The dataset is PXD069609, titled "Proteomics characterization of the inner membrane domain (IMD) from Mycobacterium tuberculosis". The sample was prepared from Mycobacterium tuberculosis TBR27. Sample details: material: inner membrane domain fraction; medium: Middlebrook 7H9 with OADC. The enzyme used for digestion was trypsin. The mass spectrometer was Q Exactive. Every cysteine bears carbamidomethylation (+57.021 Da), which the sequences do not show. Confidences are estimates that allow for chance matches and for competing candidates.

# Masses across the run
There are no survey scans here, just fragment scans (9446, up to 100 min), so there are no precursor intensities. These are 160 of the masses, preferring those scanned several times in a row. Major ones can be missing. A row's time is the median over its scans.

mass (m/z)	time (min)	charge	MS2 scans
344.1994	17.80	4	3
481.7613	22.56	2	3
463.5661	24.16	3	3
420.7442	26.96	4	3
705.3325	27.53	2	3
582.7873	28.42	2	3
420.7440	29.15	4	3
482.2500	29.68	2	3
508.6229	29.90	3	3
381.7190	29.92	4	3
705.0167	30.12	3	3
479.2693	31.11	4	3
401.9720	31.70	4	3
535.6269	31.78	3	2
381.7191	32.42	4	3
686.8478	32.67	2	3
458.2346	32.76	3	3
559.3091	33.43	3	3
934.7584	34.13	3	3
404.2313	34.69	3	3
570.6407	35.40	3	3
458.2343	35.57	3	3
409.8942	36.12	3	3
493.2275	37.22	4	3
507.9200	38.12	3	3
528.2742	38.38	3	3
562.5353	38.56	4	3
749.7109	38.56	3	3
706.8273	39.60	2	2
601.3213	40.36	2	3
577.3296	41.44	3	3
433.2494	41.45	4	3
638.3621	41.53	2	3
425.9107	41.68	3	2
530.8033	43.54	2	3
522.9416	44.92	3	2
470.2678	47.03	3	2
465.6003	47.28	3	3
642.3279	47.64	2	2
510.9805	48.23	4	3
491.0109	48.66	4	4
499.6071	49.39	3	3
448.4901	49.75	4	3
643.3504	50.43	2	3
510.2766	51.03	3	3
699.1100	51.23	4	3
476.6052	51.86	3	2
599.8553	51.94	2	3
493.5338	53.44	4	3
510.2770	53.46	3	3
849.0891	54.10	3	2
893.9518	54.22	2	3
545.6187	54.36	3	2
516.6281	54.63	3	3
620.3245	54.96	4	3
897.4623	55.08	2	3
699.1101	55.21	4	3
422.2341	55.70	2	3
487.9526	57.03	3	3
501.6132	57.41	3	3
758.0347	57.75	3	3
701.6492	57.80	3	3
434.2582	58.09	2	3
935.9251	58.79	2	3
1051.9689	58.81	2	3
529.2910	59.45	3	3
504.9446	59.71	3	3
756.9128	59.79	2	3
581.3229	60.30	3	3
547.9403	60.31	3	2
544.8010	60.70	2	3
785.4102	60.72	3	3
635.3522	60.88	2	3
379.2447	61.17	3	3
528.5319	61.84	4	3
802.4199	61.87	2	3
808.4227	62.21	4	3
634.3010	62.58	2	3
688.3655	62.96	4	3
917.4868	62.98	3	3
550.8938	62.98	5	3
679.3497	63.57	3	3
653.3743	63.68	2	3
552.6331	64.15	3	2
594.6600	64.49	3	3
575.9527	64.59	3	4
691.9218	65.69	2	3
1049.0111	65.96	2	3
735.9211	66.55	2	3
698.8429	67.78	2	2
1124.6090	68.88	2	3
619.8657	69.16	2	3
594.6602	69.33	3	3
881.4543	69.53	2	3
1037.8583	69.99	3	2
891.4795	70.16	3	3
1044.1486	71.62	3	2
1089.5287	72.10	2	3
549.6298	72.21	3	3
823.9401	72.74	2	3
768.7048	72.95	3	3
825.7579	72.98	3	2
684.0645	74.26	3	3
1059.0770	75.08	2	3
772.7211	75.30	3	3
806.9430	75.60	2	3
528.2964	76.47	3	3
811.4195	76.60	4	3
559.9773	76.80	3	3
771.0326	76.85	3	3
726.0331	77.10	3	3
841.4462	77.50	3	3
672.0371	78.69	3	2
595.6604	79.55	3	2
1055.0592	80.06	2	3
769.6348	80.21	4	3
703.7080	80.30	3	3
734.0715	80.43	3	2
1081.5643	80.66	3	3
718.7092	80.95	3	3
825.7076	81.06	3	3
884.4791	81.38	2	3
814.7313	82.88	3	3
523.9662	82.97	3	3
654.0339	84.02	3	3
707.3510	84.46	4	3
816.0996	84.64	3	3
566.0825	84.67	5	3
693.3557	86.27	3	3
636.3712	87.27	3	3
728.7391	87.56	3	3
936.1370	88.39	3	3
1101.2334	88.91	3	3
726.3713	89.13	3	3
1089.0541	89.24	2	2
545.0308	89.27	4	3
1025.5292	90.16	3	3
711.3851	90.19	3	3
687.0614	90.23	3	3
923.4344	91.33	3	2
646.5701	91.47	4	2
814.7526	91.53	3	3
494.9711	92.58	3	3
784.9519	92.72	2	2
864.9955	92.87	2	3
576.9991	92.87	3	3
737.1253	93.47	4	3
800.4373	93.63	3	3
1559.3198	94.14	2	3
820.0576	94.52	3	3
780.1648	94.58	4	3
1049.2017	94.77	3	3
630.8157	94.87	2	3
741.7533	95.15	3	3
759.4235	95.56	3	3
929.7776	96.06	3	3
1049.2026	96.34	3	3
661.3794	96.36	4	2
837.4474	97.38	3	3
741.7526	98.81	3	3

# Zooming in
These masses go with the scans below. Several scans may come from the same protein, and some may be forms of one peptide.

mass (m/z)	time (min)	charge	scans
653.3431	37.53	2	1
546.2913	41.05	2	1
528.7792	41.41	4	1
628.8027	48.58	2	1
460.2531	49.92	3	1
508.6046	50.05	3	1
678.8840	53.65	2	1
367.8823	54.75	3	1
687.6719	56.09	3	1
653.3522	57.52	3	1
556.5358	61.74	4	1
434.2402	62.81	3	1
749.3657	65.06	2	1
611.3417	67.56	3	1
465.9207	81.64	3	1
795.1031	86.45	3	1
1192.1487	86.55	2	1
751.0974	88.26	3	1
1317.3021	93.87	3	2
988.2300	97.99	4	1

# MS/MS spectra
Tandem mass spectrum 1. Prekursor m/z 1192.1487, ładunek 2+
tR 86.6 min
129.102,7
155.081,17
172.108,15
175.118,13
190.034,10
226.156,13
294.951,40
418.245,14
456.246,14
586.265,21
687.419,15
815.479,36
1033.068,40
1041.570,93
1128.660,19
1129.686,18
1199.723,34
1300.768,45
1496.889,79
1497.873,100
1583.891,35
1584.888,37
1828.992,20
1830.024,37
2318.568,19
Sequences that fit:
* STLPGVGGMSPVTATLVQGLVTAAR (almost certain)
Peak assignments: 175.12 (y1) | 418.25 (y4) | 687.42 (y7) | 815.48 (y8) | 1128.66 (y11) | 1199.72 (y12) | 1300.77 (y13) | 1496.89 (y15) | 1583.89 (y16) | 1828.99 (y19) | 1041.57 (y22++) | 456.25 (b5) | 1033.07 (y22-NH3++) | 155.08 (int. PG) | 1497.87 (y15 M+1) | 1584.89 (y16 M+1) | 1830.02 (y19 M+1)

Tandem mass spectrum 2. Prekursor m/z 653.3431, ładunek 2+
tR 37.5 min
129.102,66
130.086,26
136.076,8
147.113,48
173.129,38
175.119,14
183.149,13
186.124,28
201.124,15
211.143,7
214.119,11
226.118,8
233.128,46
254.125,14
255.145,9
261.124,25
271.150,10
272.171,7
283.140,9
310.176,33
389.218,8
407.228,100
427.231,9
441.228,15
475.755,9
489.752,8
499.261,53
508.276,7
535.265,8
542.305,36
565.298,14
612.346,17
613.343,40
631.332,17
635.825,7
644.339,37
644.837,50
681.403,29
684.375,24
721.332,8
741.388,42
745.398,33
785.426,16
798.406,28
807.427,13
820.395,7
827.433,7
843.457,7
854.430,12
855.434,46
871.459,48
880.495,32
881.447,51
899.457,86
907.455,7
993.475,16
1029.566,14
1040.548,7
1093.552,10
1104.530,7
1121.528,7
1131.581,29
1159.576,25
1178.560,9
Sequences that fit:
* NRLDLEGTPYK (almost certain)
Peak assignments: 147.11 (y1) | 310.18 (y2) | 407.23 (y3) | 508.28 (y4) | 565.30 (y5) | 807.43 (y7) | 271.15 (b2) | 499.26 (b4) | 612.35 (b5) | 741.39 (b6) | 798.41 (b7) | 899.46 (b8) | 1159.58 (b10) | 129.10 (y1-H2O) | 130.09 (y1-NH3) | 389.22 (y3-H2O) | 254.13 (b2-NH3) | 881.45 (b8-H2O) | 441.23 (b8-H2O++) | 489.75 (b9-H2O++) | 871.46 (a8) | 1131.58 (a10) | 644.34 (parent-H2O++) | 233.13 (int. PY-CO) | 261.12 (int. PY) | 136.08 (Imm-Y) | 644.84 (parent-H2O++ M+1)

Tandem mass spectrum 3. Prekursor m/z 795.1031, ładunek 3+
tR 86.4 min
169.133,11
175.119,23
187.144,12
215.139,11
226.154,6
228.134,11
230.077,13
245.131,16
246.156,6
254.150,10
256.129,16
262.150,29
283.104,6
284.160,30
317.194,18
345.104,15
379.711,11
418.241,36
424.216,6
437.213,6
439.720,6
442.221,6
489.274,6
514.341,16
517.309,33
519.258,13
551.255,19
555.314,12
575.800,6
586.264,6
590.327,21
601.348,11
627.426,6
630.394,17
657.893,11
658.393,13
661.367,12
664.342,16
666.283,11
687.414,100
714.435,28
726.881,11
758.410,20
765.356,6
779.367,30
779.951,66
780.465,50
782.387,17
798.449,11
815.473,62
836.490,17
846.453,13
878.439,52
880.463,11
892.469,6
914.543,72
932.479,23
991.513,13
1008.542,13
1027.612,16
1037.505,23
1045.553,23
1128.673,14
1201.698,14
The same neutral mass as scan 1, in a different charge state and at about the same time. The peaks in common include scan 1's y1, y4, y7, y8 and y11.
Sequences that fit:
* STLPGVGGMSPVTATLVQGLVTAAR (almost certain)
Peak assignments: 175.12 (y1) | 246.16 (y2) | 317.19 (y3) | 418.24 (y4) | 517.31 (y5) | 630.39 (y6) | 687.41 (y7) | 815.47 (y8) | 914.54 (y9) | 1128.67 (y11) | 555.31 (b6) | 798.45 (y8-NH3) | 284.16 (b3-H2O) | 782.39 (b9-H2O) | 254.15 (int. PGV)

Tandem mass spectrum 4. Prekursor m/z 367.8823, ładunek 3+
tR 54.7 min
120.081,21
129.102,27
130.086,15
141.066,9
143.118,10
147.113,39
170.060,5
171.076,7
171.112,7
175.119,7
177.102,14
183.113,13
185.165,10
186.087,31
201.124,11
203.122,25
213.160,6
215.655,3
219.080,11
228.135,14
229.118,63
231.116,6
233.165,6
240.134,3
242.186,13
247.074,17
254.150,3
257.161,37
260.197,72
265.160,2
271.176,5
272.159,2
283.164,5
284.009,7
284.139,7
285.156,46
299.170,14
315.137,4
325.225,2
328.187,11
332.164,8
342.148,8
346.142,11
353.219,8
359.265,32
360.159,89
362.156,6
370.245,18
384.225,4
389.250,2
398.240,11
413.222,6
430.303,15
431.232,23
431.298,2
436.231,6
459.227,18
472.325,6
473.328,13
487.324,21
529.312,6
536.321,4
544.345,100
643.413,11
Sequences that fit:
* LDMVVGGAVLK (almost certain)
Peak assignments: 147.11 (y1) | 260.20 (y2) | 359.27 (y3) | 430.30 (y4) | 215.66 (y4++) | 487.32 (y5) | 544.35 (y6) | 643.41 (y7) | 229.12 (b2) | 360.16 (b3) | 459.23 (b4) | 129.10 (y1-H2O) | 130.09 (y1-NH3) | 242.19 (y2-H2O) | 342.15 (b3-H2O) | 201.12 (a2) | 332.16 (a3) | 431.23 (a4) | 143.12 (int. AV-CO) | 171.11 (int. AV) | 185.17 (int. VL-CO) | 186.09 (int. GGA) | 203.12 (int. MV-CO) | 213.16 (int. VL) | 219.08 (int. DM-CO) | 228.14 (int. GAV) | 231.12 (int. MV) | 247.07 (int. DM) | 285.16 (int. VGGA) | 346.14 (int. DMV)

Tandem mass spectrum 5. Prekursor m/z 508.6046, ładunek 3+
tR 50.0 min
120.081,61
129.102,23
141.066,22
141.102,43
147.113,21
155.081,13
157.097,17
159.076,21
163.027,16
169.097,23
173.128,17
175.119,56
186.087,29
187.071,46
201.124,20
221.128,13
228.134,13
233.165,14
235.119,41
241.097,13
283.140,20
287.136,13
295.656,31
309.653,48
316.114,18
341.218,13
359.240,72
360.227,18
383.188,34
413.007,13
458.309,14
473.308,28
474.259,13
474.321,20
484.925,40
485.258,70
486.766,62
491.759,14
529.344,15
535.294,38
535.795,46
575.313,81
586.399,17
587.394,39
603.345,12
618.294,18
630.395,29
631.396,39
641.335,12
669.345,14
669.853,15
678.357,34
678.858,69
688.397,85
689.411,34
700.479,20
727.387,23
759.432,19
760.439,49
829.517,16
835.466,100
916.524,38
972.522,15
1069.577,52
Sequences that fit:
* APGQTPHFITDLAR (almost certain)
Peak assignments: 175.12 (y1) | 359.24 (y3) | 575.31 (y5) | 688.40 (y6) | 835.47 (y7) | 972.52 (y8) | 486.77 (y8++) | 1069.58 (y9) | 535.29 (y9++) | 678.36 (y12++) | 484.93 (y13+++) | 169.10 (b2) | 641.34 (y11-NH3++) | 669.35 (y12-H2O++) | 141.10 (a2) | 283.14 (int. PGQ) | 287.14 (int. GQT) | 618.29 (int. PGQTPH) | 120.08 (Imm-F) | 535.80 (y9++ M+1) | 669.85 (y12-H2O++ M+1) | 689.41 (y6 M+1)

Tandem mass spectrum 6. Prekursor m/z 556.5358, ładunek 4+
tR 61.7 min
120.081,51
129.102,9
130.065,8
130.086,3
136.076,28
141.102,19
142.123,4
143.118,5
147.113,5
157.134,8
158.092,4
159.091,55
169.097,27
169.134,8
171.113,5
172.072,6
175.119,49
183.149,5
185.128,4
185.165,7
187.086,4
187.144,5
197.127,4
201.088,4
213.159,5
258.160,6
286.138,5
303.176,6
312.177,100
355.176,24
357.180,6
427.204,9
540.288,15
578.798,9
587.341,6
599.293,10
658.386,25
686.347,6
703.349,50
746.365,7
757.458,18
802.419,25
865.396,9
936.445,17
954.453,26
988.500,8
Sequences that fit:
* LTVHTDDTALPAWVYIDHR (almost certain)
Peak assignments: 175.12 (y1) | 312.18 (y2) | 427.20 (y3) | 540.29 (y4) | 703.35 (y5) | 802.42 (y6) | 988.50 (y7) | 578.80 (y9++) | 954.45 (b9) | 158.09 (y1-NH3) | 197.13 (b2-H2O) | 865.40 (b8-H2O) | 936.45 (b9-H2O) | 187.14 (a2) | 141.10 (int. PA-CO) | 157.13 (int. AL-CO) | 169.10 (int. PA) | 185.13 (int. AL) | 355.18 (int. PAW) | 136.08 (Imm-Y) | 159.09 (Imm-W)

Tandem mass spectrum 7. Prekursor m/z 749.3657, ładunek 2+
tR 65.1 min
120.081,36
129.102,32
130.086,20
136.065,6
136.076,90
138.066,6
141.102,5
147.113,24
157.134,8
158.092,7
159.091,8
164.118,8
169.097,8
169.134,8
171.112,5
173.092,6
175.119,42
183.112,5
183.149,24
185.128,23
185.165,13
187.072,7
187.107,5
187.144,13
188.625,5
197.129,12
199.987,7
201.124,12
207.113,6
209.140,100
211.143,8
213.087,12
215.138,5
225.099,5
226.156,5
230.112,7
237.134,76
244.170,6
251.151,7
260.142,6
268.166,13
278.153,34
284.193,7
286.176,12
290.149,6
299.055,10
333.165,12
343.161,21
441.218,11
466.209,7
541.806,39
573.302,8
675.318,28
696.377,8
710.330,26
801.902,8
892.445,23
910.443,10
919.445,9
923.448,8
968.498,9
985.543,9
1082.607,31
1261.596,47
Sequences that fit:
* HVNDLMLSFYMK (almost certain)
Peak assignments: 147.11 (y1) | 278.15 (y2) | 441.22 (y3) | 675.32 (y5) | 919.45 (y7) | 1261.60 (y10) | 237.13 (b2) | 466.21 (b4) | 710.33 (b6) | 910.44 (b8) | 129.10 (y1-H2O) | 130.09 (y1-NH3) | 260.14 (y2-H2O) | 333.17 (b3-H2O) | 892.45 (b8-H2O) | 209.14 (a2) | 183.11 (int. LS-H2O) | 201.12 (int. LS) | 343.16 (int. NDL) | 120.08 (Imm-F) | 136.08 (Imm-Y)

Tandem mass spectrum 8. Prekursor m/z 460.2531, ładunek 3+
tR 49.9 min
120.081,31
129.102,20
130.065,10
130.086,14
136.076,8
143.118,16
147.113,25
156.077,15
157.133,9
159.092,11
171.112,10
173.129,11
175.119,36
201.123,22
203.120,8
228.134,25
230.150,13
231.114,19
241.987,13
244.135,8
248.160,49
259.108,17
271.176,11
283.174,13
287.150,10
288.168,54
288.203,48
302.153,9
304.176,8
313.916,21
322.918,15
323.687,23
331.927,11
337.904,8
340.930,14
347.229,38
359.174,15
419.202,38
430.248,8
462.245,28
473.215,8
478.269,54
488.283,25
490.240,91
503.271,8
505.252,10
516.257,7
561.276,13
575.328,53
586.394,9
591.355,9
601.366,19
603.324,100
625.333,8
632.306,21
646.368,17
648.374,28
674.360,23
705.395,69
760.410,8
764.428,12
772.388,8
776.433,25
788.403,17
Sequences that fit:
* FRDALAGGLMVTK (almost certain)
Peak assignments: 147.11 (y1) | 248.16 (y2) | 347.23 (y3) | 478.27 (y4) | 591.36 (y5) | 648.37 (y6) | 705.40 (y7) | 776.43 (y8) | 304.18 (b2) | 419.20 (b3) | 490.24 (b4) | 603.32 (b5) | 674.36 (b6) | 788.40 (b8) | 129.10 (y1-H2O) | 130.09 (y1-NH3) | 230.15 (y2-H2O) | 287.15 (b2-NH3) | 473.22 (b4-NH3) | 462.25 (a4) | 575.33 (a5) | 646.37 (a6) | 760.41 (a8) | 143.12 (int. GL-CO) | 171.11 (int. GL) | 173.13 (int. VT-CO) | 201.12 (int. VT) | 203.12 (int. MV-CO) | 228.13 (int. GGL) | 231.11 (int. MV) | 302.15 (int. GLM) | 359.17 (int. GGLM) | 120.08 (Imm-F)

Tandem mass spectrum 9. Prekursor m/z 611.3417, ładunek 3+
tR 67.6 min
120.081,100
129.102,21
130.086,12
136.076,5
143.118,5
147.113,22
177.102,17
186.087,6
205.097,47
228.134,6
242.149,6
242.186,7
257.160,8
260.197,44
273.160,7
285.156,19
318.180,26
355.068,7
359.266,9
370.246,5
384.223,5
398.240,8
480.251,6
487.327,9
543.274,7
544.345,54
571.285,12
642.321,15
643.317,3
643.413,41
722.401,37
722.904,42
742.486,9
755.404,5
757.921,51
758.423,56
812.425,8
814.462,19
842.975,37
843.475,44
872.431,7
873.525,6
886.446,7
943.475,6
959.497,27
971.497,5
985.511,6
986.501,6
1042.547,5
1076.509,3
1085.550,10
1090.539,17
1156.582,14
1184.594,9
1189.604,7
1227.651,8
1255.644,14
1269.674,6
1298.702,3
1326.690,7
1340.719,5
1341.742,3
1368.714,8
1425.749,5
Compared with scan 4, the neutral mass is about 730.38 Da heavier. The peaks in common include that scan's y1, y2, y3, y5, y6 and y7. Moved by the same mass: scan 4's b2 to 959.50 (b9 here), b3 to 1090.54 (b10 here), b4 to 1189.60 (b11 here).
Sequences that fit:
* FGLAGERLDMVVGGAVLK (almost certain)
Peak assignments: 147.11 (y1) | 260.20 (y2) | 359.27 (y3) | 487.33 (y5) | 544.35 (y6) | 643.41 (y7) | 742.49 (y8) | 873.53 (y9) | 722.40 (y14++) | 757.92 (y15++) | 814.46 (y16++) | 842.98 (y17++) | 205.10 (b2) | 318.18 (b3) | 959.50 (b9) | 480.25 (b9++) | 1090.54 (b10) | 1189.60 (b11) | 129.10 (y1-H2O) | 130.09 (y1-NH3) | 242.19 (y2-H2O) | 177.10 (a2) | 186.09 (int. GGA) | 228.13 (int. GAV) | 242.15 (int. GLA) | 285.16 (int. VGGA) | 120.08 (Imm-F) | 722.90 (y14++ M+1) | 758.42 (y15++ M+1) | 843.48 (y17++ M+1)

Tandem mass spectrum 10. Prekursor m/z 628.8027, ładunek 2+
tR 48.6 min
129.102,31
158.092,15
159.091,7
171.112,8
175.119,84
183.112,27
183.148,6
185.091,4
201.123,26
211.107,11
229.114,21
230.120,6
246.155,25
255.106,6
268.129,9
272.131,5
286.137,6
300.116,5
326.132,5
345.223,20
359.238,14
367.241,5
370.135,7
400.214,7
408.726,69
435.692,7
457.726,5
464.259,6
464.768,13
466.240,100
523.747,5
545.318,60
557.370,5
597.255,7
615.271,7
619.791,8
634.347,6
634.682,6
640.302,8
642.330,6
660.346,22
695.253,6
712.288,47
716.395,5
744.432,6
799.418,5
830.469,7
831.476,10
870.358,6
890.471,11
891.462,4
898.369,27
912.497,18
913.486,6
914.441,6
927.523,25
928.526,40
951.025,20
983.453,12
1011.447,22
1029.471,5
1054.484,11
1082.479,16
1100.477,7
Sequences that fit:
* [Gln->pyro-Glu]-QVDDRDWIAR (almost certain)
Peak assignments: 175.12 (y1) | 246.16 (y2) | 359.24 (y3) | 545.32 (y4) | 660.35 (y5) | 408.73 (y6++) | 466.24 (y7++) | 523.75 (y8++) | 211.11 (b2) | 326.13 (b3) | 597.26 (b5) | 712.29 (b6) | 898.37 (b7) | 1011.45 (b8) | 1082.48 (b9) | 158.09 (y1-NH3) | 642.33 (y5-H2O) | 799.42 (y6-NH3) | 400.21 (y6-NH3++) | 914.44 (y7-NH3) | 457.73 (y7-NH3++) | 1029.47 (y8-NH3) | 695.25 (b6-NH3) | 183.11 (a2) | 983.45 (a8) | 1054.48 (a9) | 619.79 (parent-H2O++) | 272.13 (int. DR) | 159.09 (Imm-W)

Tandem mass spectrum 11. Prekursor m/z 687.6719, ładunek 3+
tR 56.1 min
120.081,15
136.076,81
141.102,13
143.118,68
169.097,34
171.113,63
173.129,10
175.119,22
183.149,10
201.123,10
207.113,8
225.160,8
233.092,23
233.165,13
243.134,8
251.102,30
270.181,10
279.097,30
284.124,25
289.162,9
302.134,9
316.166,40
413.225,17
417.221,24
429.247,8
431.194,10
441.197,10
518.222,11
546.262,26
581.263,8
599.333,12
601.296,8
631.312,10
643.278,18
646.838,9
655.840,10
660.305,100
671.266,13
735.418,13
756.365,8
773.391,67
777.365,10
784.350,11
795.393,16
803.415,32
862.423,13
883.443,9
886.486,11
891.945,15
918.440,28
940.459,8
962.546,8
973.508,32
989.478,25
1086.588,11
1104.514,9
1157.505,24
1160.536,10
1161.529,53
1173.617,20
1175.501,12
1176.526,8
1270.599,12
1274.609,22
Sequences that fit:
* YDTELEHSLSIINEQNR (highly likely)
Peak assignments: 175.12 (y1) | 289.16 (y2) | 417.22 (y3) | 546.26 (y4) | 660.31 (y5) | 773.39 (y6) | 886.49 (y7) | 973.51 (y8) | 1086.59 (y9) | 1173.62 (y10) | 655.84 (y11++) | 891.95 (y15++) | 279.10 (b2) | 643.28 (y5-NH3) | 756.37 (y6-NH3) | 646.84 (y11-H2O++) | 883.44 (y15-NH3++) | 940.46 (y16-H2O++) | 1157.51 (b10-H2O) | 1270.60 (b11-H2O) | 251.10 (a2) | 173.13 (int. SL-CO) | 201.12 (int. SL) | 243.13 (int. EL) | 136.08 (Imm-Y)
Probable second peptide in the scan: AVVSDPAFIGDANGFSVHTR/3 at m/z 687.35, with 171.11 (b2) | 270.18 (b3) | 413.23 (y3) | 599.33 (y5) | 803.42 (y7) | 1160.54 (y11)

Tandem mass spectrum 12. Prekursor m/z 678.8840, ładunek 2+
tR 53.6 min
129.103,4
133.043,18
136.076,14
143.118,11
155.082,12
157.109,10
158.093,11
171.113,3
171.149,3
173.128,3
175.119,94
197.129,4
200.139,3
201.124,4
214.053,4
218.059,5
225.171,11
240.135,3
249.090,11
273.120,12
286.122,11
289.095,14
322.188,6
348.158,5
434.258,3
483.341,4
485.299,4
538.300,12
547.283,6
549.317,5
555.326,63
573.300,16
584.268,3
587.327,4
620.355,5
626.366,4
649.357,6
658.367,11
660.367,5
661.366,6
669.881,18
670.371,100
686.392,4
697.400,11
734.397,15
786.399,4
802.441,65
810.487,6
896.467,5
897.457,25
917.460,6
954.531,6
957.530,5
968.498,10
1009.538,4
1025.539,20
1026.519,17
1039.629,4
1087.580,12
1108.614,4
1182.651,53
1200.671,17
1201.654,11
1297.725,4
Sequences that fit:
* RLGLDAALGSIDR (almost certain)
Peak assignments: 175.12 (y1) | 547.28 (y5) | 660.37 (y6) | 802.44 (y8) | 917.46 (y9) | 1087.58 (y11) | 1200.67 (y12) | 555.33 (b5) | 626.37 (b6) | 697.40 (b7) | 810.49 (b8) | 434.26 (b9++) | 954.53 (b10) | 1182.65 (b12) | 157.11 (y1-H2O) | 158.09 (y1-NH3) | 273.12 (y2-NH3) | 538.30 (b5-NH3) | 669.88 (parent-H2O++) | 670.37 (parent-NH3++) | 173.13 (int. SI-CO) | 201.12 (int. SI)
Probable second peptide in the scan: GLCGAYNANIFR/2 at m/z 678.33, with 171.11 (b2) | 322.19 (y2) | 549.32 (y4) | 620.36 (y5) | 734.40 (y6) | 897.46 (y7) | 968.50 (y8)

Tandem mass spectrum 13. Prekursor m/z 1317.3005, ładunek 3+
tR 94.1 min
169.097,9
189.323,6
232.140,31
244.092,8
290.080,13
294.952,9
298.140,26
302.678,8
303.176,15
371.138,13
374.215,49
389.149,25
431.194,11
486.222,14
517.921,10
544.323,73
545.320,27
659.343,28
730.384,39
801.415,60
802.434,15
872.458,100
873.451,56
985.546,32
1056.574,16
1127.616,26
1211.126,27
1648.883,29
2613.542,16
Sequences that fit:
* ECVLGSELSPYTPAFDLQQACGTGLQAAIAAADGIAAGR (highly likely)
Peak assignments: 232.14 (y2) | 303.18 (y3) | 374.22 (y4) | 544.32 (y6) | 659.34 (y7) | 730.38 (y8) | 801.42 (y9) | 872.46 (y10) | 985.55 (y11) | 1056.57 (y12) | 1127.62 (y13) | 290.08 (b2) | 389.15 (b3) | 371.14 (b3-H2O) | 169.10 (int. PA) | 244.09 (int. ADG) | 431.19 (int. PAFD) | 545.32 (y6 M+1) | 873.45 (y10 M+1)

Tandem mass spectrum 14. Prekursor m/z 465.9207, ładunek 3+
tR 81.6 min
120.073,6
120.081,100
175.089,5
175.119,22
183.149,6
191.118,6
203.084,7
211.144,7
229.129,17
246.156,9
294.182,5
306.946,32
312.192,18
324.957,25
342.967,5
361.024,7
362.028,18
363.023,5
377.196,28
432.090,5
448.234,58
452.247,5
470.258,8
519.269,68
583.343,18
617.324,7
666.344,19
Sequences that fit:
* LPLTSAFFAAMAR (almost certain)
Peak assignments: 175.12 (y1) | 246.16 (y2) | 377.20 (y3) | 448.23 (y4) | 519.27 (y5) | 666.34 (y6) | 211.14 (b2) | 583.34 (b6) | 229.13 (y2-NH3) | 183.15 (a2) | 175.09 (int. AM-CO) | 203.08 (int. AM) | 294.18 (int. PLT-H2O) | 312.19 (int. PLT) | 470.26 (int. PLTSA) | 617.32 (int. PLTSAF) | 120.08 (Imm-F)

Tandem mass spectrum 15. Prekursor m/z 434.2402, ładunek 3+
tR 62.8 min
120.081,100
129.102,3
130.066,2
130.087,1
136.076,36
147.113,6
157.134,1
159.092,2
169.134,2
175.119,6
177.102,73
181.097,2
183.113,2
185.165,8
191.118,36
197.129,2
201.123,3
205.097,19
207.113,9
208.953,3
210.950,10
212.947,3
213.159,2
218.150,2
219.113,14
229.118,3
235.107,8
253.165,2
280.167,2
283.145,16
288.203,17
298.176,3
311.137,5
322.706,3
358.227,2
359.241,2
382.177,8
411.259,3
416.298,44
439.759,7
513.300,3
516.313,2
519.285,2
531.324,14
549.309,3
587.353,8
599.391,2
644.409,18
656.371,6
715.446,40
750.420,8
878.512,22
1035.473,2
Sequences that fit:
* GFAFYALDLRK (almost certain)
Peak assignments: 147.11 (y1) | 416.30 (y3) | 531.32 (y4) | 644.41 (y5) | 322.71 (y5++) | 715.45 (y6) | 358.23 (y6++) | 878.51 (y7) | 439.76 (y7++) | 205.10 (b2) | 129.10 (y1-H2O) | 130.09 (y1-NH3) | 177.10 (a2) | 191.12 (int. FA-CO) | 201.12 (int. LD-CO) | 207.11 (int. YA-CO) | 219.11 (int. FA) | 229.12 (int. LD) | 235.11 (int. YA) | 283.15 (int. FY-CO) | 311.14 (int. FY) | 382.18 (int. AFY) | 120.08 (Imm-F) | 136.08 (Imm-Y)

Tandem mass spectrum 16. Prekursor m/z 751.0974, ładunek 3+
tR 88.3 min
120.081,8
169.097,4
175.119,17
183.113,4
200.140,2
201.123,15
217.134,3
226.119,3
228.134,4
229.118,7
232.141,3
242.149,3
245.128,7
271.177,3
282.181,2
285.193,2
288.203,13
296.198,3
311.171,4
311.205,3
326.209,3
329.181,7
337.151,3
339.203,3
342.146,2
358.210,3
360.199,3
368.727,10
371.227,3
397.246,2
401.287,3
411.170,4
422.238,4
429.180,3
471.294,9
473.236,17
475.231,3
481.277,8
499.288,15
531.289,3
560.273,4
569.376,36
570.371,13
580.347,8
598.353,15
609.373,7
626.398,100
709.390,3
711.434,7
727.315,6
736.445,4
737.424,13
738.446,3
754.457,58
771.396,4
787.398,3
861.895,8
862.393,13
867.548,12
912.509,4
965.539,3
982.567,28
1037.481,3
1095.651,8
Sequences that fit:
* AGVTGLVLNSPFLDLQGPAILR (almost certain)
Peak assignments: 175.12 (y1) | 288.20 (y2) | 401.29 (y3) | 569.38 (y5) | 285.19 (y5++) | 626.40 (y6) | 754.46 (y7) | 867.55 (y8) | 982.57 (y9) | 1095.65 (y10) | 228.13 (b3) | 329.18 (b4) | 499.29 (b6) | 598.35 (b7) | 711.43 (b8) | 912.51 (b10) | 271.18 (y2-NH3) | 609.37 (y6-NH3) | 737.42 (y7-NH3) | 965.54 (y9-NH3) | 311.17 (b4-H2O) | 481.28 (b6-H2O) | 580.35 (b7-H2O) | 200.14 (a3) | 471.29 (a6) | 169.10 (int. PA) | 183.11 (int. VT-H2O) | 201.12 (int. VT) | 217.13 (int. PF-CO) | 226.12 (int. GPA) | 229.12 (int. LD) | 242.15 (int. LQ) | 245.13 (int. PF) | 282.18 (int. PAI) | 339.20 (int. GPAI) | 358.21 (int. PFL) | 371.23 (int. VTGL) | 473.24 (int. PFLD) | 120.08 (Imm-F) | 570.37 (y5 M+1)

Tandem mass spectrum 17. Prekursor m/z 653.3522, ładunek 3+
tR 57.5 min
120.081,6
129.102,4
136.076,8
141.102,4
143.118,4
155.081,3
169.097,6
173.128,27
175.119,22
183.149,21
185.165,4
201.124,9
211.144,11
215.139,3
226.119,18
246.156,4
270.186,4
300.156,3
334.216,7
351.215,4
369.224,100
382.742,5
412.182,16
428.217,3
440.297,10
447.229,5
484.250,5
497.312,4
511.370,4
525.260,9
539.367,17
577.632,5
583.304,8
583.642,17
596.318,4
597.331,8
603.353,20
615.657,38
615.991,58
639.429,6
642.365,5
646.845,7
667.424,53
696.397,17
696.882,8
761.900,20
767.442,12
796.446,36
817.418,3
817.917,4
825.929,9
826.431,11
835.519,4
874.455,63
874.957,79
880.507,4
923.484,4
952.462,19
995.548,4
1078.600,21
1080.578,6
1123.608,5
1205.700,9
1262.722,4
Sequences that fit:
* LPPQMVGRPADGPPAWLR (highly likely)
Peak assignments: 175.12 (y1) | 642.37 (y5) | 796.45 (y7) | 646.85 (y12++) | 761.90 (y14++) | 825.93 (y15++) | 874.46 (y16++) | 583.30 (y16+++) | 615.66 (y17+++) | 211.14 (b2) | 817.42 (y15-NH3++) | 183.15 (a2) | 615.99 (y17+++ M+1) | 817.92 (y15-NH3++ M+1) | 826.43 (y15++ M+1) | 874.96 (y16++ M+1)

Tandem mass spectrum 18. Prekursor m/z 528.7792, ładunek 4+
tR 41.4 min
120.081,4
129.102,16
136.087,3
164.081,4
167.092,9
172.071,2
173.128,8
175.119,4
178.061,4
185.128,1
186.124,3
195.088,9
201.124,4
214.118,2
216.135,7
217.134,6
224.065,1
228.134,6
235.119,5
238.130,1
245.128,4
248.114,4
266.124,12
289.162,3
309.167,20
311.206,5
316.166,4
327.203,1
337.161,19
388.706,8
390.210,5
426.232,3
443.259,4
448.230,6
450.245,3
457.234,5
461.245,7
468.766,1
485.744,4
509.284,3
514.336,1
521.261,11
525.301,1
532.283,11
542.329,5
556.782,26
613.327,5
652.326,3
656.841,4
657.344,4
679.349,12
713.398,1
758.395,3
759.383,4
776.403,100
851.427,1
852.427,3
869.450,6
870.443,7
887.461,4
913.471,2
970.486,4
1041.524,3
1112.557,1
Sequences that fit:
* SKLNVNGSSLAAGHPFAATGGR (almost certain)
Peak assignments: 175.12 (y1) | 289.16 (y3) | 390.21 (y4) | 461.25 (y5) | 532.28 (y6) | 679.35 (y7) | 776.40 (y8) | 388.71 (y8++) | 913.47 (y9) | 457.23 (y9++) | 970.49 (y10) | 485.74 (y10++) | 1041.52 (y11) | 521.26 (y11++) | 1112.56 (y12) | 556.78 (y12++) | 613.33 (y13++) | 656.84 (y14++) | 216.14 (b2) | 443.26 (b4) | 542.33 (b5) | 713.40 (b7) | 887.46 (b9) | 758.40 (y8-H2O) | 759.38 (y8-NH3) | 448.23 (y9-H2O++) | 311.21 (b3-H2O) | 426.23 (b4-NH3) | 525.30 (b5-NH3) | 869.45 (b9-H2O) | 870.44 (b9-NH3) | 514.34 (a5) | 167.09 (int. GH-CO) | 172.07 (int. NG) | 173.13 (int. SL-CO) | 185.13 (int. LA) | 186.12 (int. NV-CO) | 195.09 (int. GH) | 201.12 (int. SL) | 214.12 (int. NV) | 217.13 (int. PF-CO) | 228.13 (int. LN) | 235.12 (int. HP) | 245.13 (int. PF) | 266.12 (int. AGH) | 316.17 (int. PFA) | 327.20 (int. LNV) | 337.16 (int. AAGH) | 120.08 (Imm-F) | 657.34 (y14++ M+1)

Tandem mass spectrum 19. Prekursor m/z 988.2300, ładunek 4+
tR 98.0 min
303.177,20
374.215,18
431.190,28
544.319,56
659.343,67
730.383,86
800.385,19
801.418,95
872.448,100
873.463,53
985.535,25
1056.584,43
Same neutral mass as scan 13, at another charge, but 4 min later. Recurring here: that scan's y4, y6, y7, y8, y9, y10, y11 and y12.
Sequences that fit:
* ECVLGSELSPYTPAFDLQQACGTGLQAAIAAADGIAAGR (about even)
Peak assignments: 303.18 (y3) | 374.22 (y4) | 544.32 (y6) | 659.34 (y7) | 730.38 (y8) | 801.42 (y9) | 872.45 (y10) | 985.54 (y11) | 1056.58 (y12) | 431.19 (int. PAFD) | 873.46 (y10 M+1)

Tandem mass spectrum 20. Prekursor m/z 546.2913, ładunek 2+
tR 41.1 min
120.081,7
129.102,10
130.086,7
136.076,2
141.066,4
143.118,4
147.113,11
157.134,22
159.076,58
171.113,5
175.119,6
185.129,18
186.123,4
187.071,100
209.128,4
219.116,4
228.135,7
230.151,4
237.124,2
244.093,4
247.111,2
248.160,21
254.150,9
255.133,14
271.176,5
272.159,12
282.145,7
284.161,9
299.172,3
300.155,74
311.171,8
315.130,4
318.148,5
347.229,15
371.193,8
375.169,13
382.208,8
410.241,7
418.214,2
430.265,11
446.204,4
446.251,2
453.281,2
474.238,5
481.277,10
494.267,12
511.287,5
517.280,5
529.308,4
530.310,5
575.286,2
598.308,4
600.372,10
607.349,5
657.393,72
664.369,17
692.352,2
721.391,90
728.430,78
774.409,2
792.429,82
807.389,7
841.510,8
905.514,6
Against scan 8, this peptide measures about 287.17 Da lighter. Shared peaks include that scan's y1, y2 and y3.
Sequences that fit:
* DALAGGLM[Oxidation]VTK (almost certain)
Peak assignments: 147.11 (y1) | 248.16 (y2) | 347.23 (y3) | 494.27 (y4) | 607.35 (y5) | 664.37 (y6) | 721.39 (y7) | 792.43 (y8) | 905.51 (y9) | 187.07 (b2) | 300.16 (b3) | 371.19 (b4) | 129.10 (y1-H2O) | 130.09 (y1-NH3) | 230.15 (y2-H2O) | 430.27 (y4-CH4SO) | 600.37 (y6-CH4SO) | 657.39 (y7-CH4SO) | 728.43 (y8-CH4SO) | 841.51 (y9-CH4SO) | 282.15 (b3-H2O) | 159.08 (a2) | 272.16 (a3) | 143.12 (int. GL-CO) | 157.13 (int. AL-CO) | 171.11 (int. GL) | 185.13 (int. AL) | 219.12 (int. M[Oxidation]V-CO) | 228.14 (int. GGL) | 247.11 (int. M[Oxidation]V) | 299.17 (int. LAGG) | 318.15 (int. GLM[Oxidation]) | 375.17 (int. GGLM[Oxidation])

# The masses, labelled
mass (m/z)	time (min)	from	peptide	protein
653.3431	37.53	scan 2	NRLDLEGTPYK	hsaC
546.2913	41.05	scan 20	DALAGGLM[Oxidation]VTK	mraZ
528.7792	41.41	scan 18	SKLNVNGSSLAAGHPFAATGGR	fadI
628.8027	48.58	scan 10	[Gln->pyro-Glu]-QVDDRDWIAR	hsaC
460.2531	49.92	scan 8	FRDALAGGLMVTK	mraZ
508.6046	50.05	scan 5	APGQTPHFITDLAR	Alpha/beta hydrolase (A0A045JEB3)
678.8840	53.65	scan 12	RLGLDAALGSIDR	fadI
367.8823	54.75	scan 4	LDMVVGGAVLK	fadI
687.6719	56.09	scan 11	YDTELEHSLSIINEQNR	Alpha/beta hydrolase (A0A045JEB3)
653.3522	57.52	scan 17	LPPQMVGRPADGPPAWLR	hsaC
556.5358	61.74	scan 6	LTVHTDDTALPAWVYIDHR	Replication protein (A0ABD7HC50)
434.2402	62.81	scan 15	GFAFYALDLRK	Alpha/beta hydrolase (A0A045JEB3)
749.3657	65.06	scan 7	HVNDLMLSFYMK	hsaC
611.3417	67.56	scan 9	FGLAGERLDMVVGGAVLK	fadI
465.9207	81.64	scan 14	LPLTSAFFAAMAR	Alpha/beta hydrolase (A0A045JEB3)
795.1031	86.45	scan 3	STLPGVGGMSPVTATLVQGLVTAAR	Replication protein (A0ABD7HC50)
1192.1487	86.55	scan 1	STLPGVGGMSPVTATLVQGLVTAAR	Replication protein (A0ABD7HC50)
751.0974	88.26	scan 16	AGVTGLVLNSPFLDLQGPAILR	Alpha/beta hydrolase (A0A045JEB3)
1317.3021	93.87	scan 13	ECVLGSELSPYTPAFDLQQACGTGLQAAIAAADGIAAGR	fadI
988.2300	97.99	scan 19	ECVLGSELSPYTPAFDLQQACGTGLQAAIAAADGIAAGR (uncertain)	fadI, if the peptide is right

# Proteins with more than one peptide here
- Scans 1, 3 and 6: 2 peptides of Replication protein (DSJ38_05725, A0ABD7HC50). These scans cover residues 88-106 and 328-352 of its 354 residues.
- Scans 2, 7, 10 and 17: 4 peptides of Iron-dependent extradiol dioxygenase (hsaC, P9WNW7). These scans cover residues 79-89, 174-191, 247-258 and 273-282 of its 300 residues.
- Scans 4, 9, 12, 13 and 18: 5 peptides of 3-ketoacyl-CoA thiolase (fadI, A0A045GLW2). These scans cover residues 52-69, 79-117 and 364-398 of its 440 residues. Scan 19 may belong here too.
- Scans 5, 11, 14, 15 and 16: 5 peptides of Alpha/beta hydrolase (A4S10_02978, A0A045JEB3). These scans cover residues 77-87, 93-123 and 155-189 of its 346 residues.
- Scans 8 and 20: 2 peptides of Transcriptional regulator MraZ (mraZ, P9WJN9). These scans cover residues 22-34 of its 143 residues.